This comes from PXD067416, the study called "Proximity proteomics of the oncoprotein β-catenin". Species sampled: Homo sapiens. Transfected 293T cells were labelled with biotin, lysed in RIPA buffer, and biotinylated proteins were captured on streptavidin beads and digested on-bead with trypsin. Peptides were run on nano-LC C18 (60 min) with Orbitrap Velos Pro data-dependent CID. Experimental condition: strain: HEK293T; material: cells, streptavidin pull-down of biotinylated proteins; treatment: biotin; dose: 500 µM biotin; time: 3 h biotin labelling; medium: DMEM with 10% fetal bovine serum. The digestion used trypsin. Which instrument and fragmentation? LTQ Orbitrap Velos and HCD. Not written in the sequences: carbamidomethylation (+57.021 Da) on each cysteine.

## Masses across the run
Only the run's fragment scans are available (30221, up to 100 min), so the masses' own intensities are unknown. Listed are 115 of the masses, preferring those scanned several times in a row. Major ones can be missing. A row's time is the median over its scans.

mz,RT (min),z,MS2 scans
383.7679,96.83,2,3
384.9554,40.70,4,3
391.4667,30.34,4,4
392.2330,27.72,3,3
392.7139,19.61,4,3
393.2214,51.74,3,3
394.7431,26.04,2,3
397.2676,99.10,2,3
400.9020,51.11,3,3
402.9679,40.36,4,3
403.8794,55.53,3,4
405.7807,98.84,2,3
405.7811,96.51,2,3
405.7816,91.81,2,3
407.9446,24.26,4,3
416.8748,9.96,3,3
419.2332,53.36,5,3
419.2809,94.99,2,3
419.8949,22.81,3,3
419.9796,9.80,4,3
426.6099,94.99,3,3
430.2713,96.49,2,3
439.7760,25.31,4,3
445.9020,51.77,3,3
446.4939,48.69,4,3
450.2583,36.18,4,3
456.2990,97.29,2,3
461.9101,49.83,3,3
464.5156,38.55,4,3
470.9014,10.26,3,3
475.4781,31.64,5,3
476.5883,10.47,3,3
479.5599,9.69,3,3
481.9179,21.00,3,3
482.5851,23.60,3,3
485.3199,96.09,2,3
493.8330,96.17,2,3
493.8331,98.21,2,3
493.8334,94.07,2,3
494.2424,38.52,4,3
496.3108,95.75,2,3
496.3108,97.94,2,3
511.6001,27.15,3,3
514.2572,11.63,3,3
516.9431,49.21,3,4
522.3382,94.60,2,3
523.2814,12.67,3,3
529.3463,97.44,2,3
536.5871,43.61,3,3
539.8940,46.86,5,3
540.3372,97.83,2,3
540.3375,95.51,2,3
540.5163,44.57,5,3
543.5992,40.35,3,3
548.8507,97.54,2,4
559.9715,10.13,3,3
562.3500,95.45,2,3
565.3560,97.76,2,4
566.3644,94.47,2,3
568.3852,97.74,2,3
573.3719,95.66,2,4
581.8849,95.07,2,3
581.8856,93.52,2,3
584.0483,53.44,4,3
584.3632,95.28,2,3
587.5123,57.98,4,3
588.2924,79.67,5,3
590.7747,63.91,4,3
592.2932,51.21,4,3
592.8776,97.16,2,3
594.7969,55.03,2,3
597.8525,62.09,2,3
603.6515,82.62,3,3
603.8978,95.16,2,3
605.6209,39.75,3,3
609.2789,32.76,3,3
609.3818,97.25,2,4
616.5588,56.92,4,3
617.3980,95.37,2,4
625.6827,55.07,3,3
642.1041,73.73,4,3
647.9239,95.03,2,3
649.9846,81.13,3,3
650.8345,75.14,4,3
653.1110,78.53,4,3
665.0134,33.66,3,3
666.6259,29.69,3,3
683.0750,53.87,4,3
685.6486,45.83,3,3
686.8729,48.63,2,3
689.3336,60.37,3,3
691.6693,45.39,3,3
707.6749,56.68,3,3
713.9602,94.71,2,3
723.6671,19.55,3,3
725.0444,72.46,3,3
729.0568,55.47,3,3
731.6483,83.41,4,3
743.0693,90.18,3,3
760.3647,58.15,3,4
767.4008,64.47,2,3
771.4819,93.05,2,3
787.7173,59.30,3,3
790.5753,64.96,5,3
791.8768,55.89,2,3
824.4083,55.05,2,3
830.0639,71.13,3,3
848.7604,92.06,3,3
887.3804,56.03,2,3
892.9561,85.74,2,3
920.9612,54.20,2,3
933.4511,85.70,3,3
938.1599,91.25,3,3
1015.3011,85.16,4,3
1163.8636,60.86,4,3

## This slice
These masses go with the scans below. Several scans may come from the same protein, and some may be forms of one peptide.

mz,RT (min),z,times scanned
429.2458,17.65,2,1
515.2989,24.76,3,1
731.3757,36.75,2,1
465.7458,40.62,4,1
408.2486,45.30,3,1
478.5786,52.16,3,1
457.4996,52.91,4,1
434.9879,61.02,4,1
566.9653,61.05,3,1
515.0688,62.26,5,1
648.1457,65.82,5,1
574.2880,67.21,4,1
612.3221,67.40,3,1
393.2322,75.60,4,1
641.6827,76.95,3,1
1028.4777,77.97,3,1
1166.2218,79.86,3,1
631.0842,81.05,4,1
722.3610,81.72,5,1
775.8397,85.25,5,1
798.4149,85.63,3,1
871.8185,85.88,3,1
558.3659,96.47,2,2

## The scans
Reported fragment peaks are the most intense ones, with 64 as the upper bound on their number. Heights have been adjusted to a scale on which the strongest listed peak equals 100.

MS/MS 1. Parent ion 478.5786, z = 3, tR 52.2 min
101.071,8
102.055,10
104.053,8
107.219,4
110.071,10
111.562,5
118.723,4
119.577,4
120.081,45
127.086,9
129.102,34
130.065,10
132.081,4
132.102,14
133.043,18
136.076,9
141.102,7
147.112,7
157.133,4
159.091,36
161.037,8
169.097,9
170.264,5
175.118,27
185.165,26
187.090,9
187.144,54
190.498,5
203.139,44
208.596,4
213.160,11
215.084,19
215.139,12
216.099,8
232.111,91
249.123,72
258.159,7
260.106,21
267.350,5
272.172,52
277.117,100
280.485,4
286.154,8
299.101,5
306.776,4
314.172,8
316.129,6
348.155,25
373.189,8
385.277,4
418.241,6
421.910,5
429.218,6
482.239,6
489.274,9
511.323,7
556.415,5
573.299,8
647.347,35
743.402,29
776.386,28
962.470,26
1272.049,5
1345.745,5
Leading candidate: CVLVWEGTAKDR
Estimated probability: 0.99
Source protein: U4/U6 small nuclear ribonucleoprotein Prp3 (PRPF3, O43395)
Labelled peaks:
232.111 a_2
159.091 imm W
647.347 y_6
776.386 y_7
175.118 y_1
962.470 y_8
260.106 b_2
133.043 a_1
102.055 imm E
489.274 y_4
373.189 b_3
573.299 y_5-NH3
418.241 y_3

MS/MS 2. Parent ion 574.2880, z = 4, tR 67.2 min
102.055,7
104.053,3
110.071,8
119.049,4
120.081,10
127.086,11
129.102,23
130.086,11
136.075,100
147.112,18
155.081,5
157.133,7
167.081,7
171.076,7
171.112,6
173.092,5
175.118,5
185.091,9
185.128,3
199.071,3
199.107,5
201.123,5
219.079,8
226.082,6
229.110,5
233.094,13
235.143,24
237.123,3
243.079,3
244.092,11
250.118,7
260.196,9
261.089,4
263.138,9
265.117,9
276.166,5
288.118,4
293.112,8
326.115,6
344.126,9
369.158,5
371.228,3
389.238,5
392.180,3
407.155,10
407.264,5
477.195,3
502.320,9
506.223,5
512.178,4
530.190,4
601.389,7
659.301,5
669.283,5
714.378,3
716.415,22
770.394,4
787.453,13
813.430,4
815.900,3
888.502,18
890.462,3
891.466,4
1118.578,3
Leading candidate: VYENYPTYDLTERKDFIK
Estimated probability: 0.90
Source protein: Protein DEK (DEK, P35659)
Labelled peaks:
136.075 imm Y
235.143 a_2
129.102 y_1-H2O
147.112 y_1
130.086 y_1-NH3
120.081 imm F
407.155 YEN internal
263.138 b_2
260.196 y_2
102.055 imm E
669.283 b_5
506.223 b_4
407.264 y_3
813.430 y_13(2+)
392.180 b_3
714.378 y_11(2+)
477.195 PTYD internal

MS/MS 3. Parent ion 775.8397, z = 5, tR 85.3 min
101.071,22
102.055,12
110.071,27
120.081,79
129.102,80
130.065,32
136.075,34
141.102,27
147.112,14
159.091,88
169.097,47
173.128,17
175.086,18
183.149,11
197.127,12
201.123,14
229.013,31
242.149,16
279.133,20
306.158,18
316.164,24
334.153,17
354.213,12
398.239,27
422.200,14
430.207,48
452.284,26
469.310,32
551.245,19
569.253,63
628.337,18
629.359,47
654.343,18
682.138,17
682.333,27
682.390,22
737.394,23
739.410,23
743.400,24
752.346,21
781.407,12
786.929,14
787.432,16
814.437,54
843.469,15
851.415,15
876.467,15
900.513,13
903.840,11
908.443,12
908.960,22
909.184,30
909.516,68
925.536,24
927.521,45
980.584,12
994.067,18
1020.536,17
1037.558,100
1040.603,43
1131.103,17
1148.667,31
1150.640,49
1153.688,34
Leading candidate: VKLQPPSGTELPAFNPIVHPSAITQVLLLANPQKEK
Estimated probability: 0.90
Source protein: ADP-ribosylation factor-binding protein GGA1 (GGA1, Q9UJY5)
Labelled peaks:
1037.558 b_10
129.102 y_1-H2O
120.081 imm F
909.516 y_8-H2O
569.253 PPSGTE internal
814.437 y_7
1150.640 b_11
430.207 PAFN internal
629.359 y_5
169.097 PA internal
927.521 y_8
1040.603 y_9
1153.688 y_10
469.310 b_4
1148.667 y_21(2+)
909.184 y_25(3+)
141.102 PA-CO internal
110.071 imm H
452.284 b_4-NH3
925.536 y_17(2+)
316.164 PAF internal
743.400 y_6
737.394 b_21(3+)
101.071 imm Q
994.067 y_18(2+)
1020.536 b_10-NH3
242.149 LQ internal
147.112 y_1
354.213 PQK internal
102.055 imm E

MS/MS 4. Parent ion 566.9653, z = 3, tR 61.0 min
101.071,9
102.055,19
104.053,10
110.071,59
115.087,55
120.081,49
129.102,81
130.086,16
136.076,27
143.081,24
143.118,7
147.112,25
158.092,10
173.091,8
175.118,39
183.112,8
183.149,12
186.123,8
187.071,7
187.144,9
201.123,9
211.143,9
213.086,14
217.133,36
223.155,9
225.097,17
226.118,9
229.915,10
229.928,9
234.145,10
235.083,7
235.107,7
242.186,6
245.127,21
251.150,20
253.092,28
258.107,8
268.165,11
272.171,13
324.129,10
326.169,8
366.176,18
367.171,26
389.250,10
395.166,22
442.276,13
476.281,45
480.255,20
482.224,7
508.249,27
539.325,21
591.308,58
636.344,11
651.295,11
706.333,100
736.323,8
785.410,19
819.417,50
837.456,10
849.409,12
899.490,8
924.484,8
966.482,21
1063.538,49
Leading candidate: AADHLKPFLDDSTLR
Estimated probability: 0.99
Source protein: U4/U6 small nuclear ribonucleoprotein Prp3 (PRPF3, O43395)
Labelled peaks:
706.333 y_6
110.071 imm H
591.308 y_5
115.087 a_2
819.417 y_7
120.081 imm F
1063.538 y_9
476.281 y_4
175.118 y_1
217.133 PF-CO internal
253.092 DH internal
508.249 b_5
367.171 a_4
143.081 b_2
395.166 b_4
245.127 PF internal
966.482 y_8
251.150 HL internal
480.255 a_5
366.176 DHL internal
225.097 DH-CO internal
636.344 b_6
324.129 ADH internal
389.250 y_3
158.092 y_1-NH3
223.155 HL-CO internal
258.107 b_3
186.123 y_3-H2O(2+)
187.071 AD internal
242.186 LK internal

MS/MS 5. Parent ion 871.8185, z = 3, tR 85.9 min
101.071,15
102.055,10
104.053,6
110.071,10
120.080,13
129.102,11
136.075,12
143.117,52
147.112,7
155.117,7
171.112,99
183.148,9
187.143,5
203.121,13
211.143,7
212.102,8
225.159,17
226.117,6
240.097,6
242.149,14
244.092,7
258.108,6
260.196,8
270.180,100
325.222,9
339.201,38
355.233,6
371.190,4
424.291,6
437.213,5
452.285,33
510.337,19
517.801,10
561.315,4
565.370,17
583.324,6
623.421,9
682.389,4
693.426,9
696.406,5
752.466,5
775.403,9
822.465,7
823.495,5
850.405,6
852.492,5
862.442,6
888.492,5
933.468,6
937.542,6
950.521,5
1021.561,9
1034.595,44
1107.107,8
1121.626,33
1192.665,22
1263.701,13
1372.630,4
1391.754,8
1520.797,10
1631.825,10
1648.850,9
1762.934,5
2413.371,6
Leading candidate: AVVMPLQLIQEQAASPNAEIHILK
Estimated probability: 0.99
Source protein: Kinesin-like protein KIF22 (KIF22, Q14807)
Labelled peaks:
270.180 b_3
171.112 b_2
143.117 a_2
1034.595 y_9
339.201 PLQ internal
1121.626 y_10
452.285 PLQL internal
1192.665 y_11
510.337 y_4
565.370 PLQLI internal
101.071 imm Q
242.149 LQ internal
1263.701 y_12
129.102 y_1-H2O
1520.797 y_14
102.055 imm E
110.071 imm H
517.801 y_9(2+)
1631.825 y_15-NH3
183.148 PL-CO internal
1648.850 y_15
693.426 PLQLIQ internal
623.421 y_5
260.196 y_2
212.102 PN internal
1107.107 y_20(2+)
1391.754 y_13
211.143 PL internal
147.112 y_1
937.542 y_8
258.108 QE internal
104.053 imm M
240.097 QE-H2O internal
355.233 LQL internal
187.143 y_3(2+)
823.495 y_7
752.466 y_6
852.492 b_8
561.315 y_10(2+)
371.190 IQE internal

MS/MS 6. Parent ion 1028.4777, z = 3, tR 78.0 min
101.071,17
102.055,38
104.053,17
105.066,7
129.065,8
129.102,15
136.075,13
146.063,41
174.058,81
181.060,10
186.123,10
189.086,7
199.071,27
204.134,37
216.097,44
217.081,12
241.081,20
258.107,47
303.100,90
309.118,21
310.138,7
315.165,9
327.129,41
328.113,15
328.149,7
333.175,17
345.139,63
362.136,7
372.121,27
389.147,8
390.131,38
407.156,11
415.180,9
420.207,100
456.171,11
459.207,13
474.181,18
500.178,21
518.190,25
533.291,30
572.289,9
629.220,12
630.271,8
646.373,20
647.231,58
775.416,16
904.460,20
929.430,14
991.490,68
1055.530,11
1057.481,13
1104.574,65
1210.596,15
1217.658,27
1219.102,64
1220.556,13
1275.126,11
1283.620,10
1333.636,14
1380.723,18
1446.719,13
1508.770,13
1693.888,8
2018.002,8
Leading candidate: [+42.0106]-MESQEPTESSQNGKQYIISEELISEGK
Estimated probability: 0.99
Source protein: ADP-sugar pyrophosphatase (NUDT5, Q9UKK9)
Labelled peaks:
420.207 y_4
303.100 b_2
174.058 b_1
991.490 y_9
1104.574 y_10
1219.102 y_22(2+)
345.139 ESQ internal
647.231 b_5
258.107 QE internal
216.097 SQ internal
146.063 a_1
327.129 ESQ-H2O internal
390.131 b_3
102.055 imm E
204.134 y_2
533.291 y_5
1217.658 y_11
199.071 ES-H2O internal
372.121 b_3-H2O
518.190 b_4
500.178 b_4-H2O
646.373 y_6
904.460 y_8
1380.723 y_12
474.181 ESQE internal
104.053 imm M
101.071 imm Q
333.175 y_3
775.416 y_7
129.102 y_1-H2O
1210.596 y_22-NH3(2+)
1508.770 y_13
459.207 ISEE internal
136.075 imm Y
217.081 ES internal
629.220 b_5-H2O
1055.530 y_19(2+)
186.123 y_2-H2O
1283.620 y_23(2+)
415.180 PTES internal
315.165 y_3-H2O
630.271 PTESSQ internal
1693.888 y_15
189.086 ES-CO internal
310.138 EPT-H2O internal
328.149 EPT internal
362.136 a_3

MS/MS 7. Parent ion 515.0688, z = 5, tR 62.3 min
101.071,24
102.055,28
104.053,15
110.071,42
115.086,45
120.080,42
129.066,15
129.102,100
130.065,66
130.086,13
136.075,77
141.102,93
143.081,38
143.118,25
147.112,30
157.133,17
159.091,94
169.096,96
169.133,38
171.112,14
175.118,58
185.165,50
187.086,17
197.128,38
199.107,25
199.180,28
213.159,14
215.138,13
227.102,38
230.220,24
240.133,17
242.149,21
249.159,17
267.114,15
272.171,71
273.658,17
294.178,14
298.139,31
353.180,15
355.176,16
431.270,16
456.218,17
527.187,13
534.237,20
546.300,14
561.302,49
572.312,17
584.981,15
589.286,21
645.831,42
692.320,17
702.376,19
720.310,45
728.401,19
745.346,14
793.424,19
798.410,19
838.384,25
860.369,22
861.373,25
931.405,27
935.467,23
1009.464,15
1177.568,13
Leading candidate: MYAPAWVAPEALQKKPEDTNRR
Estimated probability: 0.90
Source protein: Scaffold protein ILK (ILK, Q13418)
Labelled peaks:
159.091 imm W
136.075 imm Y
175.118 y_1
561.302 y_14(3+)
720.310 b_6
298.139 APE internal
102.055 imm E
101.071 imm Q
534.237 b_5
728.401 y_12(2+)
572.312 y_9(2+)
692.320 a_6
273.658 y_4(2+)
240.133 APA internal
355.176 PAW internal
104.053 imm M
267.114 a_2
584.981 y_15(3+)

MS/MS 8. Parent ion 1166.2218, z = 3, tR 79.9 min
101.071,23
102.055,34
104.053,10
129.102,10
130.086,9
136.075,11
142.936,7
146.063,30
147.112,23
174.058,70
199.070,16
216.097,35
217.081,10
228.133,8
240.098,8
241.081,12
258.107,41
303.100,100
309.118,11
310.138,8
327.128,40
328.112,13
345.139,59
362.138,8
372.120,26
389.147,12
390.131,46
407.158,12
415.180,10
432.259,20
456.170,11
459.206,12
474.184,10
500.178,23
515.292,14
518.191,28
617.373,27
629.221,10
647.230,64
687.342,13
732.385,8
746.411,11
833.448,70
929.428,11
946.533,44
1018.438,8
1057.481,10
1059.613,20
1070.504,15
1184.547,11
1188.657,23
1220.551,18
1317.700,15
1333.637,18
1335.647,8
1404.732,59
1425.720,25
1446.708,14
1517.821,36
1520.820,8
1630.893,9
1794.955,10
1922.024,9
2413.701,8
Compared with scan 6, this peptide measures about 413.23 Da heavier. The peaks in common include that scan's b_1, b_2, b_3, b_4 and b_5. Shifted by that mass: that scan's y_2 to 617.373 (y_5 here), y_3 to 746.411 (y_6 here), y_4 to 833.448 (y_7 here), y_5 to 946.533 (y_8 here), y_6 to 1059.613 (y_9 here).
Leading candidate: [+42.0106]-MESQEPTESSQNGKQYIISEELISEGKWVK
Estimated probability: 0.90
Source protein: ADP-sugar pyrophosphatase (NUDT5, Q9UKK9)
Labelled peaks:
303.100 b_2
833.448 y_7
174.058 b_1
647.230 b_5
1404.732 y_12
345.139 ESQ internal
390.131 b_3
946.533 y_8
258.107 QE internal
327.128 ESQ-H2O internal
1517.821 y_13
216.097 SQ internal
102.055 imm E
146.063 a_1
518.191 b_4
617.373 y_5
372.120 b_3-H2O
1425.720 y_25(2+)
101.071 imm Q
500.178 b_4-H2O
1188.657 y_10
147.112 y_1
432.259 y_3
1059.613 y_9
199.070 ES-H2O internal
1317.700 y_11
459.206 ISEE internal
136.075 imm Y
746.411 y_6
217.081 ES internal
415.180 PTES internal
129.102 y_1-H2O
104.053 imm M
629.221 b_5-H2O
474.184 ESQE internal
130.086 y_1-NH3
1922.024 y_16
1630.893 y_14
362.138 a_3
240.098 QE-H2O internal

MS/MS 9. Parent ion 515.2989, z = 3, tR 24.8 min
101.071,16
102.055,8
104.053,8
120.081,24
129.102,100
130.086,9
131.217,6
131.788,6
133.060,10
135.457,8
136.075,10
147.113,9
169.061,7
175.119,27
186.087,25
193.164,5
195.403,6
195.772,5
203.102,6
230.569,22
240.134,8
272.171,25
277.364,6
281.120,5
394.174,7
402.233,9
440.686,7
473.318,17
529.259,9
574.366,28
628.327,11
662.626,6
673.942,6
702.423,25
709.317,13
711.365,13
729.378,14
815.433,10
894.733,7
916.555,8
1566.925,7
Leading candidate: KAAEEVTLQTGIKR
Estimated probability: 0.99
Source protein: Methionine synthase (MTR, Q99707)
Labelled peaks:
574.366 y_5
175.119 y_1
702.423 y_6
473.318 y_4
101.071 imm Q
729.378 b_7
711.365 b_7-H2O
628.327 b_6
529.259 b_5
102.055 imm E
916.555 y_8

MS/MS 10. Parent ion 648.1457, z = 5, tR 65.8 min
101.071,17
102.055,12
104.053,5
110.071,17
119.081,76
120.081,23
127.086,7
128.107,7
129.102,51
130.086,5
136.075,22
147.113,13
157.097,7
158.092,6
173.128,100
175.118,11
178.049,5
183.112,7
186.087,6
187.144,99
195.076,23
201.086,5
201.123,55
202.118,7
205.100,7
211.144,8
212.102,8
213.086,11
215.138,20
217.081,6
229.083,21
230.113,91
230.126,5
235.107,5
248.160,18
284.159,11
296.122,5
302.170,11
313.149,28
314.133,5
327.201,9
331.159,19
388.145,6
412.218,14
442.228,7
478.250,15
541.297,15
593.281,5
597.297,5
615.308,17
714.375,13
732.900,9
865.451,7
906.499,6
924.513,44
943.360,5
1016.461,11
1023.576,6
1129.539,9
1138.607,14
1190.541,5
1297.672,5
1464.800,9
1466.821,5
Leading candidate: TQTVTISDNANAVKSEIPTKDVPIVHTETK
Estimated probability: 0.90
Source protein: Protein 4.1 (EPB41, P11171)
Labelled peaks:
230.113 b_2
129.102 y_1-H2O
924.513 y_8
313.149 b_3-H2O
331.159 b_3
248.160 y_2
101.071 imm Q
615.308 y_5
110.071 imm H
478.250 y_4
541.297 PTKDV internal
412.218 b_4-H2O
1138.607 y_10
714.375 y_6
147.113 y_1
102.055 imm E
302.170 TVT internal
284.159 TVT-H2O internal
213.086 b_2-NH3
1464.800 y_13
327.201 PTK internal
732.900 y_13(2+)
212.102 b_2-H2O
442.228 PTKD internal
202.118 a_2
388.145 SDNA internal
1023.576 y_9
906.499 y_8-H2O
130.086 y_1-NH3
597.297 y_5-H2O
314.133 b_3-NH3

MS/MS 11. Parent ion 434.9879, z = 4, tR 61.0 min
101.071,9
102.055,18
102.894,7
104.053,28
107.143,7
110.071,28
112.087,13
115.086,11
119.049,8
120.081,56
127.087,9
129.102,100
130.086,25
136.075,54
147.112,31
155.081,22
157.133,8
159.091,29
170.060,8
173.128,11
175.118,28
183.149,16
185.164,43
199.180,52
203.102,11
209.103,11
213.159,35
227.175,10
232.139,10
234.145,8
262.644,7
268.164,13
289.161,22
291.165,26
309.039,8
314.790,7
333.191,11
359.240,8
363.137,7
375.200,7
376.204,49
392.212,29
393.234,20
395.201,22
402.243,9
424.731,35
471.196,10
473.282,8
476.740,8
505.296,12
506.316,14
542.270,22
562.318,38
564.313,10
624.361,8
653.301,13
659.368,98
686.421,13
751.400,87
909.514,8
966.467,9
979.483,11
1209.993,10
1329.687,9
Leading candidate: RVHLMNPMVPGLTGSK
Estimated probability: 0.99
Source protein: Tyrosine--tRNA ligase, cytoplasmic (YARS1, P54577)
Labelled peaks:
129.102 y_1-H2O
659.368 y_7
751.400 b_6
120.081 b_2-NH3(2+)
376.204 b_6(2+)
562.318 y_6
424.731 b_7(2+)
147.112 y_1
392.212 y_4
104.053 imm M
110.071 imm H
291.165 y_3
130.086 y_1-NH3
155.081 PG internal
393.234 b_3
506.316 b_4
268.164 PGL internal
112.087 imm R-NH3
505.296 y_5
127.087 PG-CO internal
234.145 y_2

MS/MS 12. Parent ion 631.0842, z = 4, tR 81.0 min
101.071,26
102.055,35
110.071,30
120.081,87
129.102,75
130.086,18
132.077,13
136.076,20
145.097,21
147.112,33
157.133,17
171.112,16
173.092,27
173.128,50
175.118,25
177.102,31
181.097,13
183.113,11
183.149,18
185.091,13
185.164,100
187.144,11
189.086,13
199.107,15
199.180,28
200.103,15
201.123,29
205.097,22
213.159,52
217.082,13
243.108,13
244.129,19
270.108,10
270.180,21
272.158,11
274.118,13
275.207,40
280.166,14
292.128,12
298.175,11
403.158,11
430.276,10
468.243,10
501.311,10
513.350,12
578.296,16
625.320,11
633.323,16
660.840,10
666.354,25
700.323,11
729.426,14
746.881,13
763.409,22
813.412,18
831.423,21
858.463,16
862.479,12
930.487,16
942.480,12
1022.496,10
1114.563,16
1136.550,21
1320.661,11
Leading candidate: VLGFSEPTVVTAALNCVGKGMDKK
Estimated probability: 0.99
Source protein: U4/U6 small nuclear ribonucleoprotein Prp3 (PRPF3, O43395)
Labelled peaks:
185.164 a_2
120.081 imm F
129.102 y_1-H2O
213.159 b_2
275.207 y_2
102.055 imm E
147.112 y_1
763.409 y_7
831.423 b_8
270.180 b_3
1136.550 y_10
244.129 TAA internal
130.086 y_1-NH3
813.412 b_8-H2O
578.296 y_5
633.323 b_6
930.487 b_9
280.166 PTV-H2O internal
274.118 GFS-H2O internal
746.881 y_14(2+)
292.128 GFS internal
862.479 y_8
298.175 PTV internal
625.320 y_11(2+)
1320.661 y_12
272.158 VTA internal
660.840 y_12(2+)

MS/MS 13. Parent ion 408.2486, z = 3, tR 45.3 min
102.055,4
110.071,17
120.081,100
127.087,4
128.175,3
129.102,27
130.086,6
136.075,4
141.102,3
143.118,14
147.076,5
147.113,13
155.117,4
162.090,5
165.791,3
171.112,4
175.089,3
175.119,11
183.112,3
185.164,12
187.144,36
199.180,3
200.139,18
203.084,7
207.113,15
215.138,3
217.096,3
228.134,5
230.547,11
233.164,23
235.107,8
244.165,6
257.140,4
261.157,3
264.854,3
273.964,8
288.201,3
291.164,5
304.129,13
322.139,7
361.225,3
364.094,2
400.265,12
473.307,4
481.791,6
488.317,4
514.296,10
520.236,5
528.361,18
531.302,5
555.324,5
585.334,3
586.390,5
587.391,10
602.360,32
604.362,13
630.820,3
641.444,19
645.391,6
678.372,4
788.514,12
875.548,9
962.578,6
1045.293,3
Leading candidate: LFSSFLKRPK
Estimated probability: 0.99
Source protein: Protein 4.1 (EPB41, P11171)
Labelled peaks:
120.081 imm F
129.102 y_1-H2O
233.164 a_2
641.444 y_5
528.361 y_4
147.113 y_1
304.129 FSS-H2O internal
788.514 y_6
400.265 y_3
875.548 y_7
322.139 FSS internal
244.165 y_2
962.578 y_8
130.086 y_1-NH3
481.791 y_8(2+)
555.324 y_9(2+)
261.157 b_2

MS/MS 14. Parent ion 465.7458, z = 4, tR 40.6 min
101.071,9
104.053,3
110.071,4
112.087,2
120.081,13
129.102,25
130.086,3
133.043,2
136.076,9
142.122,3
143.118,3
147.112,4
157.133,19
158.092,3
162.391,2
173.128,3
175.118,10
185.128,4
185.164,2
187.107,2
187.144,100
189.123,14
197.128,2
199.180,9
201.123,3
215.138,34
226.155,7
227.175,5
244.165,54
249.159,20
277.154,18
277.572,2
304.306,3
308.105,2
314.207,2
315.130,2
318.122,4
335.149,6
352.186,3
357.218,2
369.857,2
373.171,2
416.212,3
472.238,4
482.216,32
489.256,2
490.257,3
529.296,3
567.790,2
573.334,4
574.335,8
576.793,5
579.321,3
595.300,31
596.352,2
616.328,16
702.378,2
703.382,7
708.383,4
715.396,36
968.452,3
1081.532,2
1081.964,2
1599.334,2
Leading candidate: AIKEHKMDQAIIFCR
Estimated probability: 0.99
Source protein: ATP-dependent RNA helicase DDX1 (DDX1, Q92499)
Labelled peaks:
482.216 y_3
595.300 y_4
157.133 a_2
120.081 imm F
175.118 y_1
101.071 imm Q
335.149 y_2
576.793 b_10(2+)
318.122 y_2-NH3
110.071 imm H
185.128 b_2
708.383 y_5
579.321 b_5
158.092 y_1-NH3
104.053 imm M
112.087 imm R-NH3
133.043 imm C(cam)
567.790 b_10-H2O(2+)
315.130 DQA internal

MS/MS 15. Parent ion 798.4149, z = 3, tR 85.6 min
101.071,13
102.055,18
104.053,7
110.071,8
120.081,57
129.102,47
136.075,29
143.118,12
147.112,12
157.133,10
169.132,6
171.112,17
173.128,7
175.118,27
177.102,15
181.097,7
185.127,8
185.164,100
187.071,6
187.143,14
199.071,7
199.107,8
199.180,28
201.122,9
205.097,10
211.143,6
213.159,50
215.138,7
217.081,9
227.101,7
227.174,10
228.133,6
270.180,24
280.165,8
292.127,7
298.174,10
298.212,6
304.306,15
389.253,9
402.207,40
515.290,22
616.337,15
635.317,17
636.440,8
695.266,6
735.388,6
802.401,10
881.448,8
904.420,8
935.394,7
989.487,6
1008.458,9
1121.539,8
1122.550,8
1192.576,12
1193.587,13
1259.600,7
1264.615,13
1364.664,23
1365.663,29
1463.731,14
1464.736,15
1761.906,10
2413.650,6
Against scan 12, the neutral mass is about 128.08 Da lighter. The peaks in common include scan 12's b_2, b_3 and y_1. Moved by the same mass: that scan's y_7 to 635.317 (y_6 here), y_10 to 1008.458 (y_9 here), y_12 to 1192.576 (y_11 here).
Leading candidate: VLGFSEPTVVTAALNCVGKGMDK
Estimated probability: 0.90
Source protein: U4/U6 small nuclear ribonucleoprotein Prp3 (PRPF3, O43395)
Labelled peaks:
185.164 a_2
120.081 imm F
213.159 b_2
129.102 y_1-H2O
1365.663 y_13 iso1
270.180 b_3
1364.664 y_13
102.055 imm E
635.317 y_6
1464.736 y_14 iso1
1463.731 y_14
1193.587 y_11 iso1
147.112 y_1
1192.576 y_11
298.174 PTV internal
1008.458 y_9
1122.550 y_10 iso1
1121.539 y_10
280.165 PTV-H2O internal
104.053 imm M
292.127 GFS internal

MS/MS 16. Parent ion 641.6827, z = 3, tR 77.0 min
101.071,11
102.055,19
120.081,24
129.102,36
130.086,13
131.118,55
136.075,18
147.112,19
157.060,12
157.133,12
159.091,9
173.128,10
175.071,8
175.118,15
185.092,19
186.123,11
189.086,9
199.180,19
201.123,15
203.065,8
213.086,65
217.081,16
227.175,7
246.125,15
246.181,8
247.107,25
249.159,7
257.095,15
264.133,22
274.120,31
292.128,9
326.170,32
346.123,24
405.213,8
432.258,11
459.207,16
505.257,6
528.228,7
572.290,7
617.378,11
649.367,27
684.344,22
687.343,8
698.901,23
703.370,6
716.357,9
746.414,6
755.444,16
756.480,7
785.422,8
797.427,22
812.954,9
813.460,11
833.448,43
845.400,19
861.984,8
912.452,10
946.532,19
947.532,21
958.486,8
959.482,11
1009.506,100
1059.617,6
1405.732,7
Leading candidate: QYIISEELISEGKWVK as its M+1 isotope
Estimated probability: 0.99
Source protein: ADP-sugar pyrophosphatase (NUDT5, Q9UKK9)
Labelled peaks:
833.448 y_7
129.102 y_1-H2O
274.120 b_2-H2O
346.123 SEE internal
264.133 a_2
947.532 y_8 iso1
147.112 y_1
946.532 y_8
845.400 b_7-H2O
102.055 imm E
136.075 imm Y
459.207 ISEE internal
130.086 y_1-NH3
101.071 a_1
959.482 b_8-H2O iso1
432.258 y_3
617.378 y_5
159.091 imm W
292.128 b_2
716.357 b_6-H2O
405.213 b_3
246.181 y_2
958.486 b_8-H2O
746.414 y_6
1059.617 y_9

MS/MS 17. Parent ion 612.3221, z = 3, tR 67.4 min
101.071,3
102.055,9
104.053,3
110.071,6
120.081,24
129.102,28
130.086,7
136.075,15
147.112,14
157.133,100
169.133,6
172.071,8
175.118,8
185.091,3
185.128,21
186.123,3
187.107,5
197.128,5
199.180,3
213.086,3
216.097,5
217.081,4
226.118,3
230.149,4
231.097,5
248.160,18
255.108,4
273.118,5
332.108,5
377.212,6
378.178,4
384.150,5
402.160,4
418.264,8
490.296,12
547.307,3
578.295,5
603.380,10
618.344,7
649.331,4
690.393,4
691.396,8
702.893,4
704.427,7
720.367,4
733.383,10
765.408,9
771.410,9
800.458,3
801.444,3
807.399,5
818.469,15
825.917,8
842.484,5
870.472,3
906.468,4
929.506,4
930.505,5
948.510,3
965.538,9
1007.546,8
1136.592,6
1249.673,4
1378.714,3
Leading candidate: AIGNTELENKFAEGITK
Estimated probability: 0.99
Source protein: Exosome RNA helicase MTR4 (MTREX, P42285)
Labelled peaks:
157.133 a_2
129.102 y_1-H2O
120.081 imm F
185.128 b_2
248.160 y_2
147.112 y_1
102.055 imm E
765.408 y_7
825.917 y_15(2+)
172.071 GN internal
418.264 y_4
1007.546 y_9
618.344 y_6
130.086 y_1-NH3
1136.592 y_10
216.097 NT internal
231.097 TE internal
273.118 GNT internal
255.108 GNT-H2O internal
230.149 y_2-H2O
1249.673 y_11
402.160 GNTE internal
1378.714 y_12
547.307 y_5
213.086 TE-H2O internal
Likely interfering peptide: RKGTDVNVFNTILTTR (3+, m/z 612.34): y_1 175.118, y_3 377.212, y_4 490.296, y_5 603.380, y_6 704.427, b_7 771.410, y_7 818.469, b_8 870.472, y_8 965.538

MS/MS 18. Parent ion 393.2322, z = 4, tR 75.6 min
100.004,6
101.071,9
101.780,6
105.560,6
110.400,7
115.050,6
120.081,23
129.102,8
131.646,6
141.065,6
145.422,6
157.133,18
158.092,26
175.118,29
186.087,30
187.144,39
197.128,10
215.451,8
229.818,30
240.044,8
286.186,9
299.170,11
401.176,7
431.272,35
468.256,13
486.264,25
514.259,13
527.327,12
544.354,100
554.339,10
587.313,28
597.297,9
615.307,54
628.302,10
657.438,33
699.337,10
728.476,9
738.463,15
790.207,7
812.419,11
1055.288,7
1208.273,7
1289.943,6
Leading candidate: TLRDEINAILQKR
Estimated probability: 0.99
Source protein: Methionine synthase (MTR, Q99707)
Labelled peaks:
544.354 y_4
615.307 b_5
187.144 a_2
431.272 y_3
657.438 y_5
186.087 NA internal
175.118 y_1
587.313 a_5
158.092 y_1-NH3
486.264 b_4
514.259 LRDE internal
468.256 b_4-H2O
527.327 y_4-NH3
299.170 INA internal
197.128 b_2-H2O
728.476 y_6
101.071 imm Q
597.297 b_5-H2O
286.186 y_2-NH3
401.176 RDE internal

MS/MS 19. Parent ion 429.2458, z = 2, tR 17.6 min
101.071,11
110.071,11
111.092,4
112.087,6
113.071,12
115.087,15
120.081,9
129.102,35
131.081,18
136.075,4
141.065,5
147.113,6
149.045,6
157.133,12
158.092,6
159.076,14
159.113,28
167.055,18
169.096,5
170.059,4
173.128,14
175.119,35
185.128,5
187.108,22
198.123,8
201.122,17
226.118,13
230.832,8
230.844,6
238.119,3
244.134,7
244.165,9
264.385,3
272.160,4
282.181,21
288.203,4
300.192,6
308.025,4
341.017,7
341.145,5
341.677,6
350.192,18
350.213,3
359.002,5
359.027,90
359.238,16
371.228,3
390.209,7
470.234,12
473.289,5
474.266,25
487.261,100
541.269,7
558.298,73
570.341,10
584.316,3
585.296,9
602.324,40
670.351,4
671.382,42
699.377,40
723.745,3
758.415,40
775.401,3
Leading candidate: VSIAPSQR
Estimated probability: 0.99
Source protein: U4/U6 small nuclear ribonucleoprotein Prp3 (PRPF3, O43395)
Labelled peaks:
487.261 y_4
558.298 y_5
671.382 y_6
758.415 y_7
175.119 y_1
159.113 a_2
187.108 b_2
282.181 b_3-H2O
201.122 SI internal
173.128 SI-CO internal
157.133 IA-CO internal
470.234 y_4-NH3
101.071 imm Q
244.134 y_4(2+)
390.209 y_3
541.269 y_5-NH3
300.192 b_3
158.092 y_1-NH3
112.087 imm R-NH3
185.128 IA internal
169.096 b_2-H2O
272.160 SIA internal
371.228 b_4
Likely interfering peptide: GTPQDLAR (2+, m/z 429.23): b_2 159.076, y_3 359.238, y_4 474.266, y_5 602.324, y_6 699.377

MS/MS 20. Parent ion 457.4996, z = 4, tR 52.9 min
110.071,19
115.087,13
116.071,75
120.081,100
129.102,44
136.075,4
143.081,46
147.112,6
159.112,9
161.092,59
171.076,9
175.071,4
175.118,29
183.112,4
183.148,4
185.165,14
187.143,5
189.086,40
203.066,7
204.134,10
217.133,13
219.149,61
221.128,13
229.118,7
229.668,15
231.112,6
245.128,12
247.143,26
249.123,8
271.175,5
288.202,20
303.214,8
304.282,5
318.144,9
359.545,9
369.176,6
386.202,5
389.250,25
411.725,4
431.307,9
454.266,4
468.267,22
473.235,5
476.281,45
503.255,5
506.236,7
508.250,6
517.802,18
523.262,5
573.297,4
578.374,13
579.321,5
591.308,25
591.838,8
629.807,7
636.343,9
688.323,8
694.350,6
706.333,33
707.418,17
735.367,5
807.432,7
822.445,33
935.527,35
Against scan 4, this peptide measures about 128.10 Da heavier. Shared peaks include scan 4's y_1, y_3, y_4, y_5 and y_6. Shifted by that mass: that scan's b_2 to 271.175 (b_3 here), b_3 to 386.202 (b_4 here), b_4 to 523.262 (b_5 here), b_5 to 636.343 (b_6 here).
Leading candidate: KAADHLKPFLDDSTLR
Estimated probability: 0.99
Source protein: U4/U6 small nuclear ribonucleoprotein Prp3 (PRPF3, O43395)
Labelled peaks:
120.081 imm F
476.281 y_4
706.333 y_6
175.118 y_1
591.308 y_5
389.250 y_3
288.202 y_2
110.071 imm H
636.343 b_6
688.323 y_6-H2O
506.236 b_5-NH3
369.176 b_4-NH3
386.202 b_4
473.235 PFLD internal
523.262 b_5
271.175 b_3
183.112 b_2-NH3
573.297 y_5-H2O

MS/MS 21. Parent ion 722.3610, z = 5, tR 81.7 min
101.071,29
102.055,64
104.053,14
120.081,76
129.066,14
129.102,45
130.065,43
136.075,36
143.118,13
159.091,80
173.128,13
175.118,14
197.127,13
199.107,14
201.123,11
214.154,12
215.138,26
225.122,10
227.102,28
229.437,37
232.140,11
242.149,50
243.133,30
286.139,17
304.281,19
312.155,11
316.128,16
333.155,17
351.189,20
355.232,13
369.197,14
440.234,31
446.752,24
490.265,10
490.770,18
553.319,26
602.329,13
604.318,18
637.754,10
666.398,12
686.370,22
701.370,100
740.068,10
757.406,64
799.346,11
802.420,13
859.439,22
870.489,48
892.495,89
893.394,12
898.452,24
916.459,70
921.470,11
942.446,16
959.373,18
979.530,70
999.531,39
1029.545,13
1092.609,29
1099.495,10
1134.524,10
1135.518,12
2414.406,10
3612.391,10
Leading candidate: KLESLDALEPEEKAEDCWELQISPELLAHGR as its M+2 isotope
Estimated probability: 0.85
Source protein: Kinesin-like protein KIF22 (KIF22, Q14807)
Labelled peaks:
892.495 y_8
159.091 imm W
979.530 y_9
102.055 imm E
757.406 b_7
870.489 b_8
999.531 b_9
440.234 y_4
1092.609 y_10
101.071 imm Q
553.319 y_5
446.752 y_8(2+)
686.370 b_6
351.189 y_3-H2O
490.770 y_9(2+) iso1
604.318 b_11-H2O(2+)
175.118 y_1
369.197 y_3
602.329 y_11-NH3(2+)
355.232 LQI internal
666.398 y_6
232.140 y_2
490.265 y_9(2+)

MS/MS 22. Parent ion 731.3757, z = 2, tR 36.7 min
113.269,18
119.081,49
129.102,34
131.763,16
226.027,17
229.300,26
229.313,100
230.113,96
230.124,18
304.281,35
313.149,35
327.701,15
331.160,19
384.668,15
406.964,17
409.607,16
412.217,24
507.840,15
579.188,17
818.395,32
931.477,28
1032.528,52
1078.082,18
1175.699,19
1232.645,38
Leading candidate: TQTVTISDNANAVK
Estimated probability: 0.90
Source protein: Protein 4.1 (EPB41, P11171)
Labelled peaks:
230.113 b_2
1032.528 y_10
1232.645 y_12
313.149 b_3-H2O
129.102 y_1-H2O
818.395 y_8
931.477 y_9
412.217 b_4-H2O
331.160 b_3

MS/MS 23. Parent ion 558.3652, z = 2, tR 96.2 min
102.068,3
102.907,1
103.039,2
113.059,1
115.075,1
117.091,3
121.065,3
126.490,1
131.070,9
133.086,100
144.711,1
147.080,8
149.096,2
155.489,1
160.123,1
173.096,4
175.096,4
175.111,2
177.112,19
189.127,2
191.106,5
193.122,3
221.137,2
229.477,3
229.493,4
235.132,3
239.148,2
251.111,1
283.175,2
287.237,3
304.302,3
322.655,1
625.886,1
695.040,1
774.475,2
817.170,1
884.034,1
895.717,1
Leading candidate: no peptide assigned

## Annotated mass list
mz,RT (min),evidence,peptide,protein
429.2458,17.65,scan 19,VSIAPSQR,PRPF3
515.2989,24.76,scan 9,KAAEEVTLQTGIKR,MTR
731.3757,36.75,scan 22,TQTVTISDNANAVK,EPB41
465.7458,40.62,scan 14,AIKEHKMDQAIIFCR,DDX1
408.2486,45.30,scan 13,LFSSFLKRPK,EPB41
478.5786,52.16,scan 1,CVLVWEGTAKDR,PRPF3
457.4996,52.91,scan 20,KAADHLKPFLDDSTLR,PRPF3
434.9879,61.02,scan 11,RVHLMNPMVPGLTGSK,YARS1
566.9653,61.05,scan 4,AADHLKPFLDDSTLR,PRPF3
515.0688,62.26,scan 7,MYAPAWVAPEALQKKPEDTNRR,ILK
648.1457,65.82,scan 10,TQTVTISDNANAVKSEIPTKDVPIVHTETK,EPB41
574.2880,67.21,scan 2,VYENYPTYDLTERKDFIK,DEK
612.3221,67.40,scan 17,AIGNTELENKFAEGITK,MTREX
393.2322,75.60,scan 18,TLRDEINAILQKR,MTR
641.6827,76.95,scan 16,QYIISEELISEGKWVK as its M+1 isotope,NUDT5
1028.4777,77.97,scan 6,[+42.0106]-MESQEPTESSQNGKQYIISEELISEGK,NUDT5
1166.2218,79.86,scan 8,[+42.0106]-MESQEPTESSQNGKQYIISEELISEGKWVK,NUDT5
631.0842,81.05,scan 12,VLGFSEPTVVTAALNCVGKGMDKK,PRPF3
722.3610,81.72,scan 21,KLESLDALEPEEKAEDCWELQISPELLAHGR as its M+2 isotope,KIF22
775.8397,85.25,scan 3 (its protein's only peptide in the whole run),VKLQPPSGTELPAFNPIVHPSAITQVLLLANPQKEK,GGA1 (rests on one peptide)
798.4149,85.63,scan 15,VLGFSEPTVVTAALNCVGKGMDK,PRPF3
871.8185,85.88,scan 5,AVVMPLQLIQEQAASPNAEIHILK,KIF22
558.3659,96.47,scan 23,unassigned,-

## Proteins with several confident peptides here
- Scans 1, 4, 12, 15, 19 and 20: 6 peptides of U4/U6 small nuclear ribonucleoprotein Prp3 (PRPF3, O43395). These scans cover residues 22-61, 315-322 and 630-641 of its 683 residues.
- Scans 5 and 21: 2 peptides of Kinesin-like protein KIF22 (KIF22, Q14807). These scans cover residues 529-552 and 559-589 of its 665 residues.
- Scans 6, 8 and 16: 3 peptides of ADP-sugar pyrophosphatase (NUDT5, Q9UKK9). These scans cover residues 1-30 of its 219 residues.
- Scans 9 and 18: 2 peptides of Methionine synthase (MTR, Q99707). These scans cover residues 17-29 and 127-140 of its 1265 residues.
- Scans 10, 13 and 22: 3 peptides of Protein 4.1 (EPB41, P11171). These scans cover residues 82-91 and 734-763 of its 864 residues.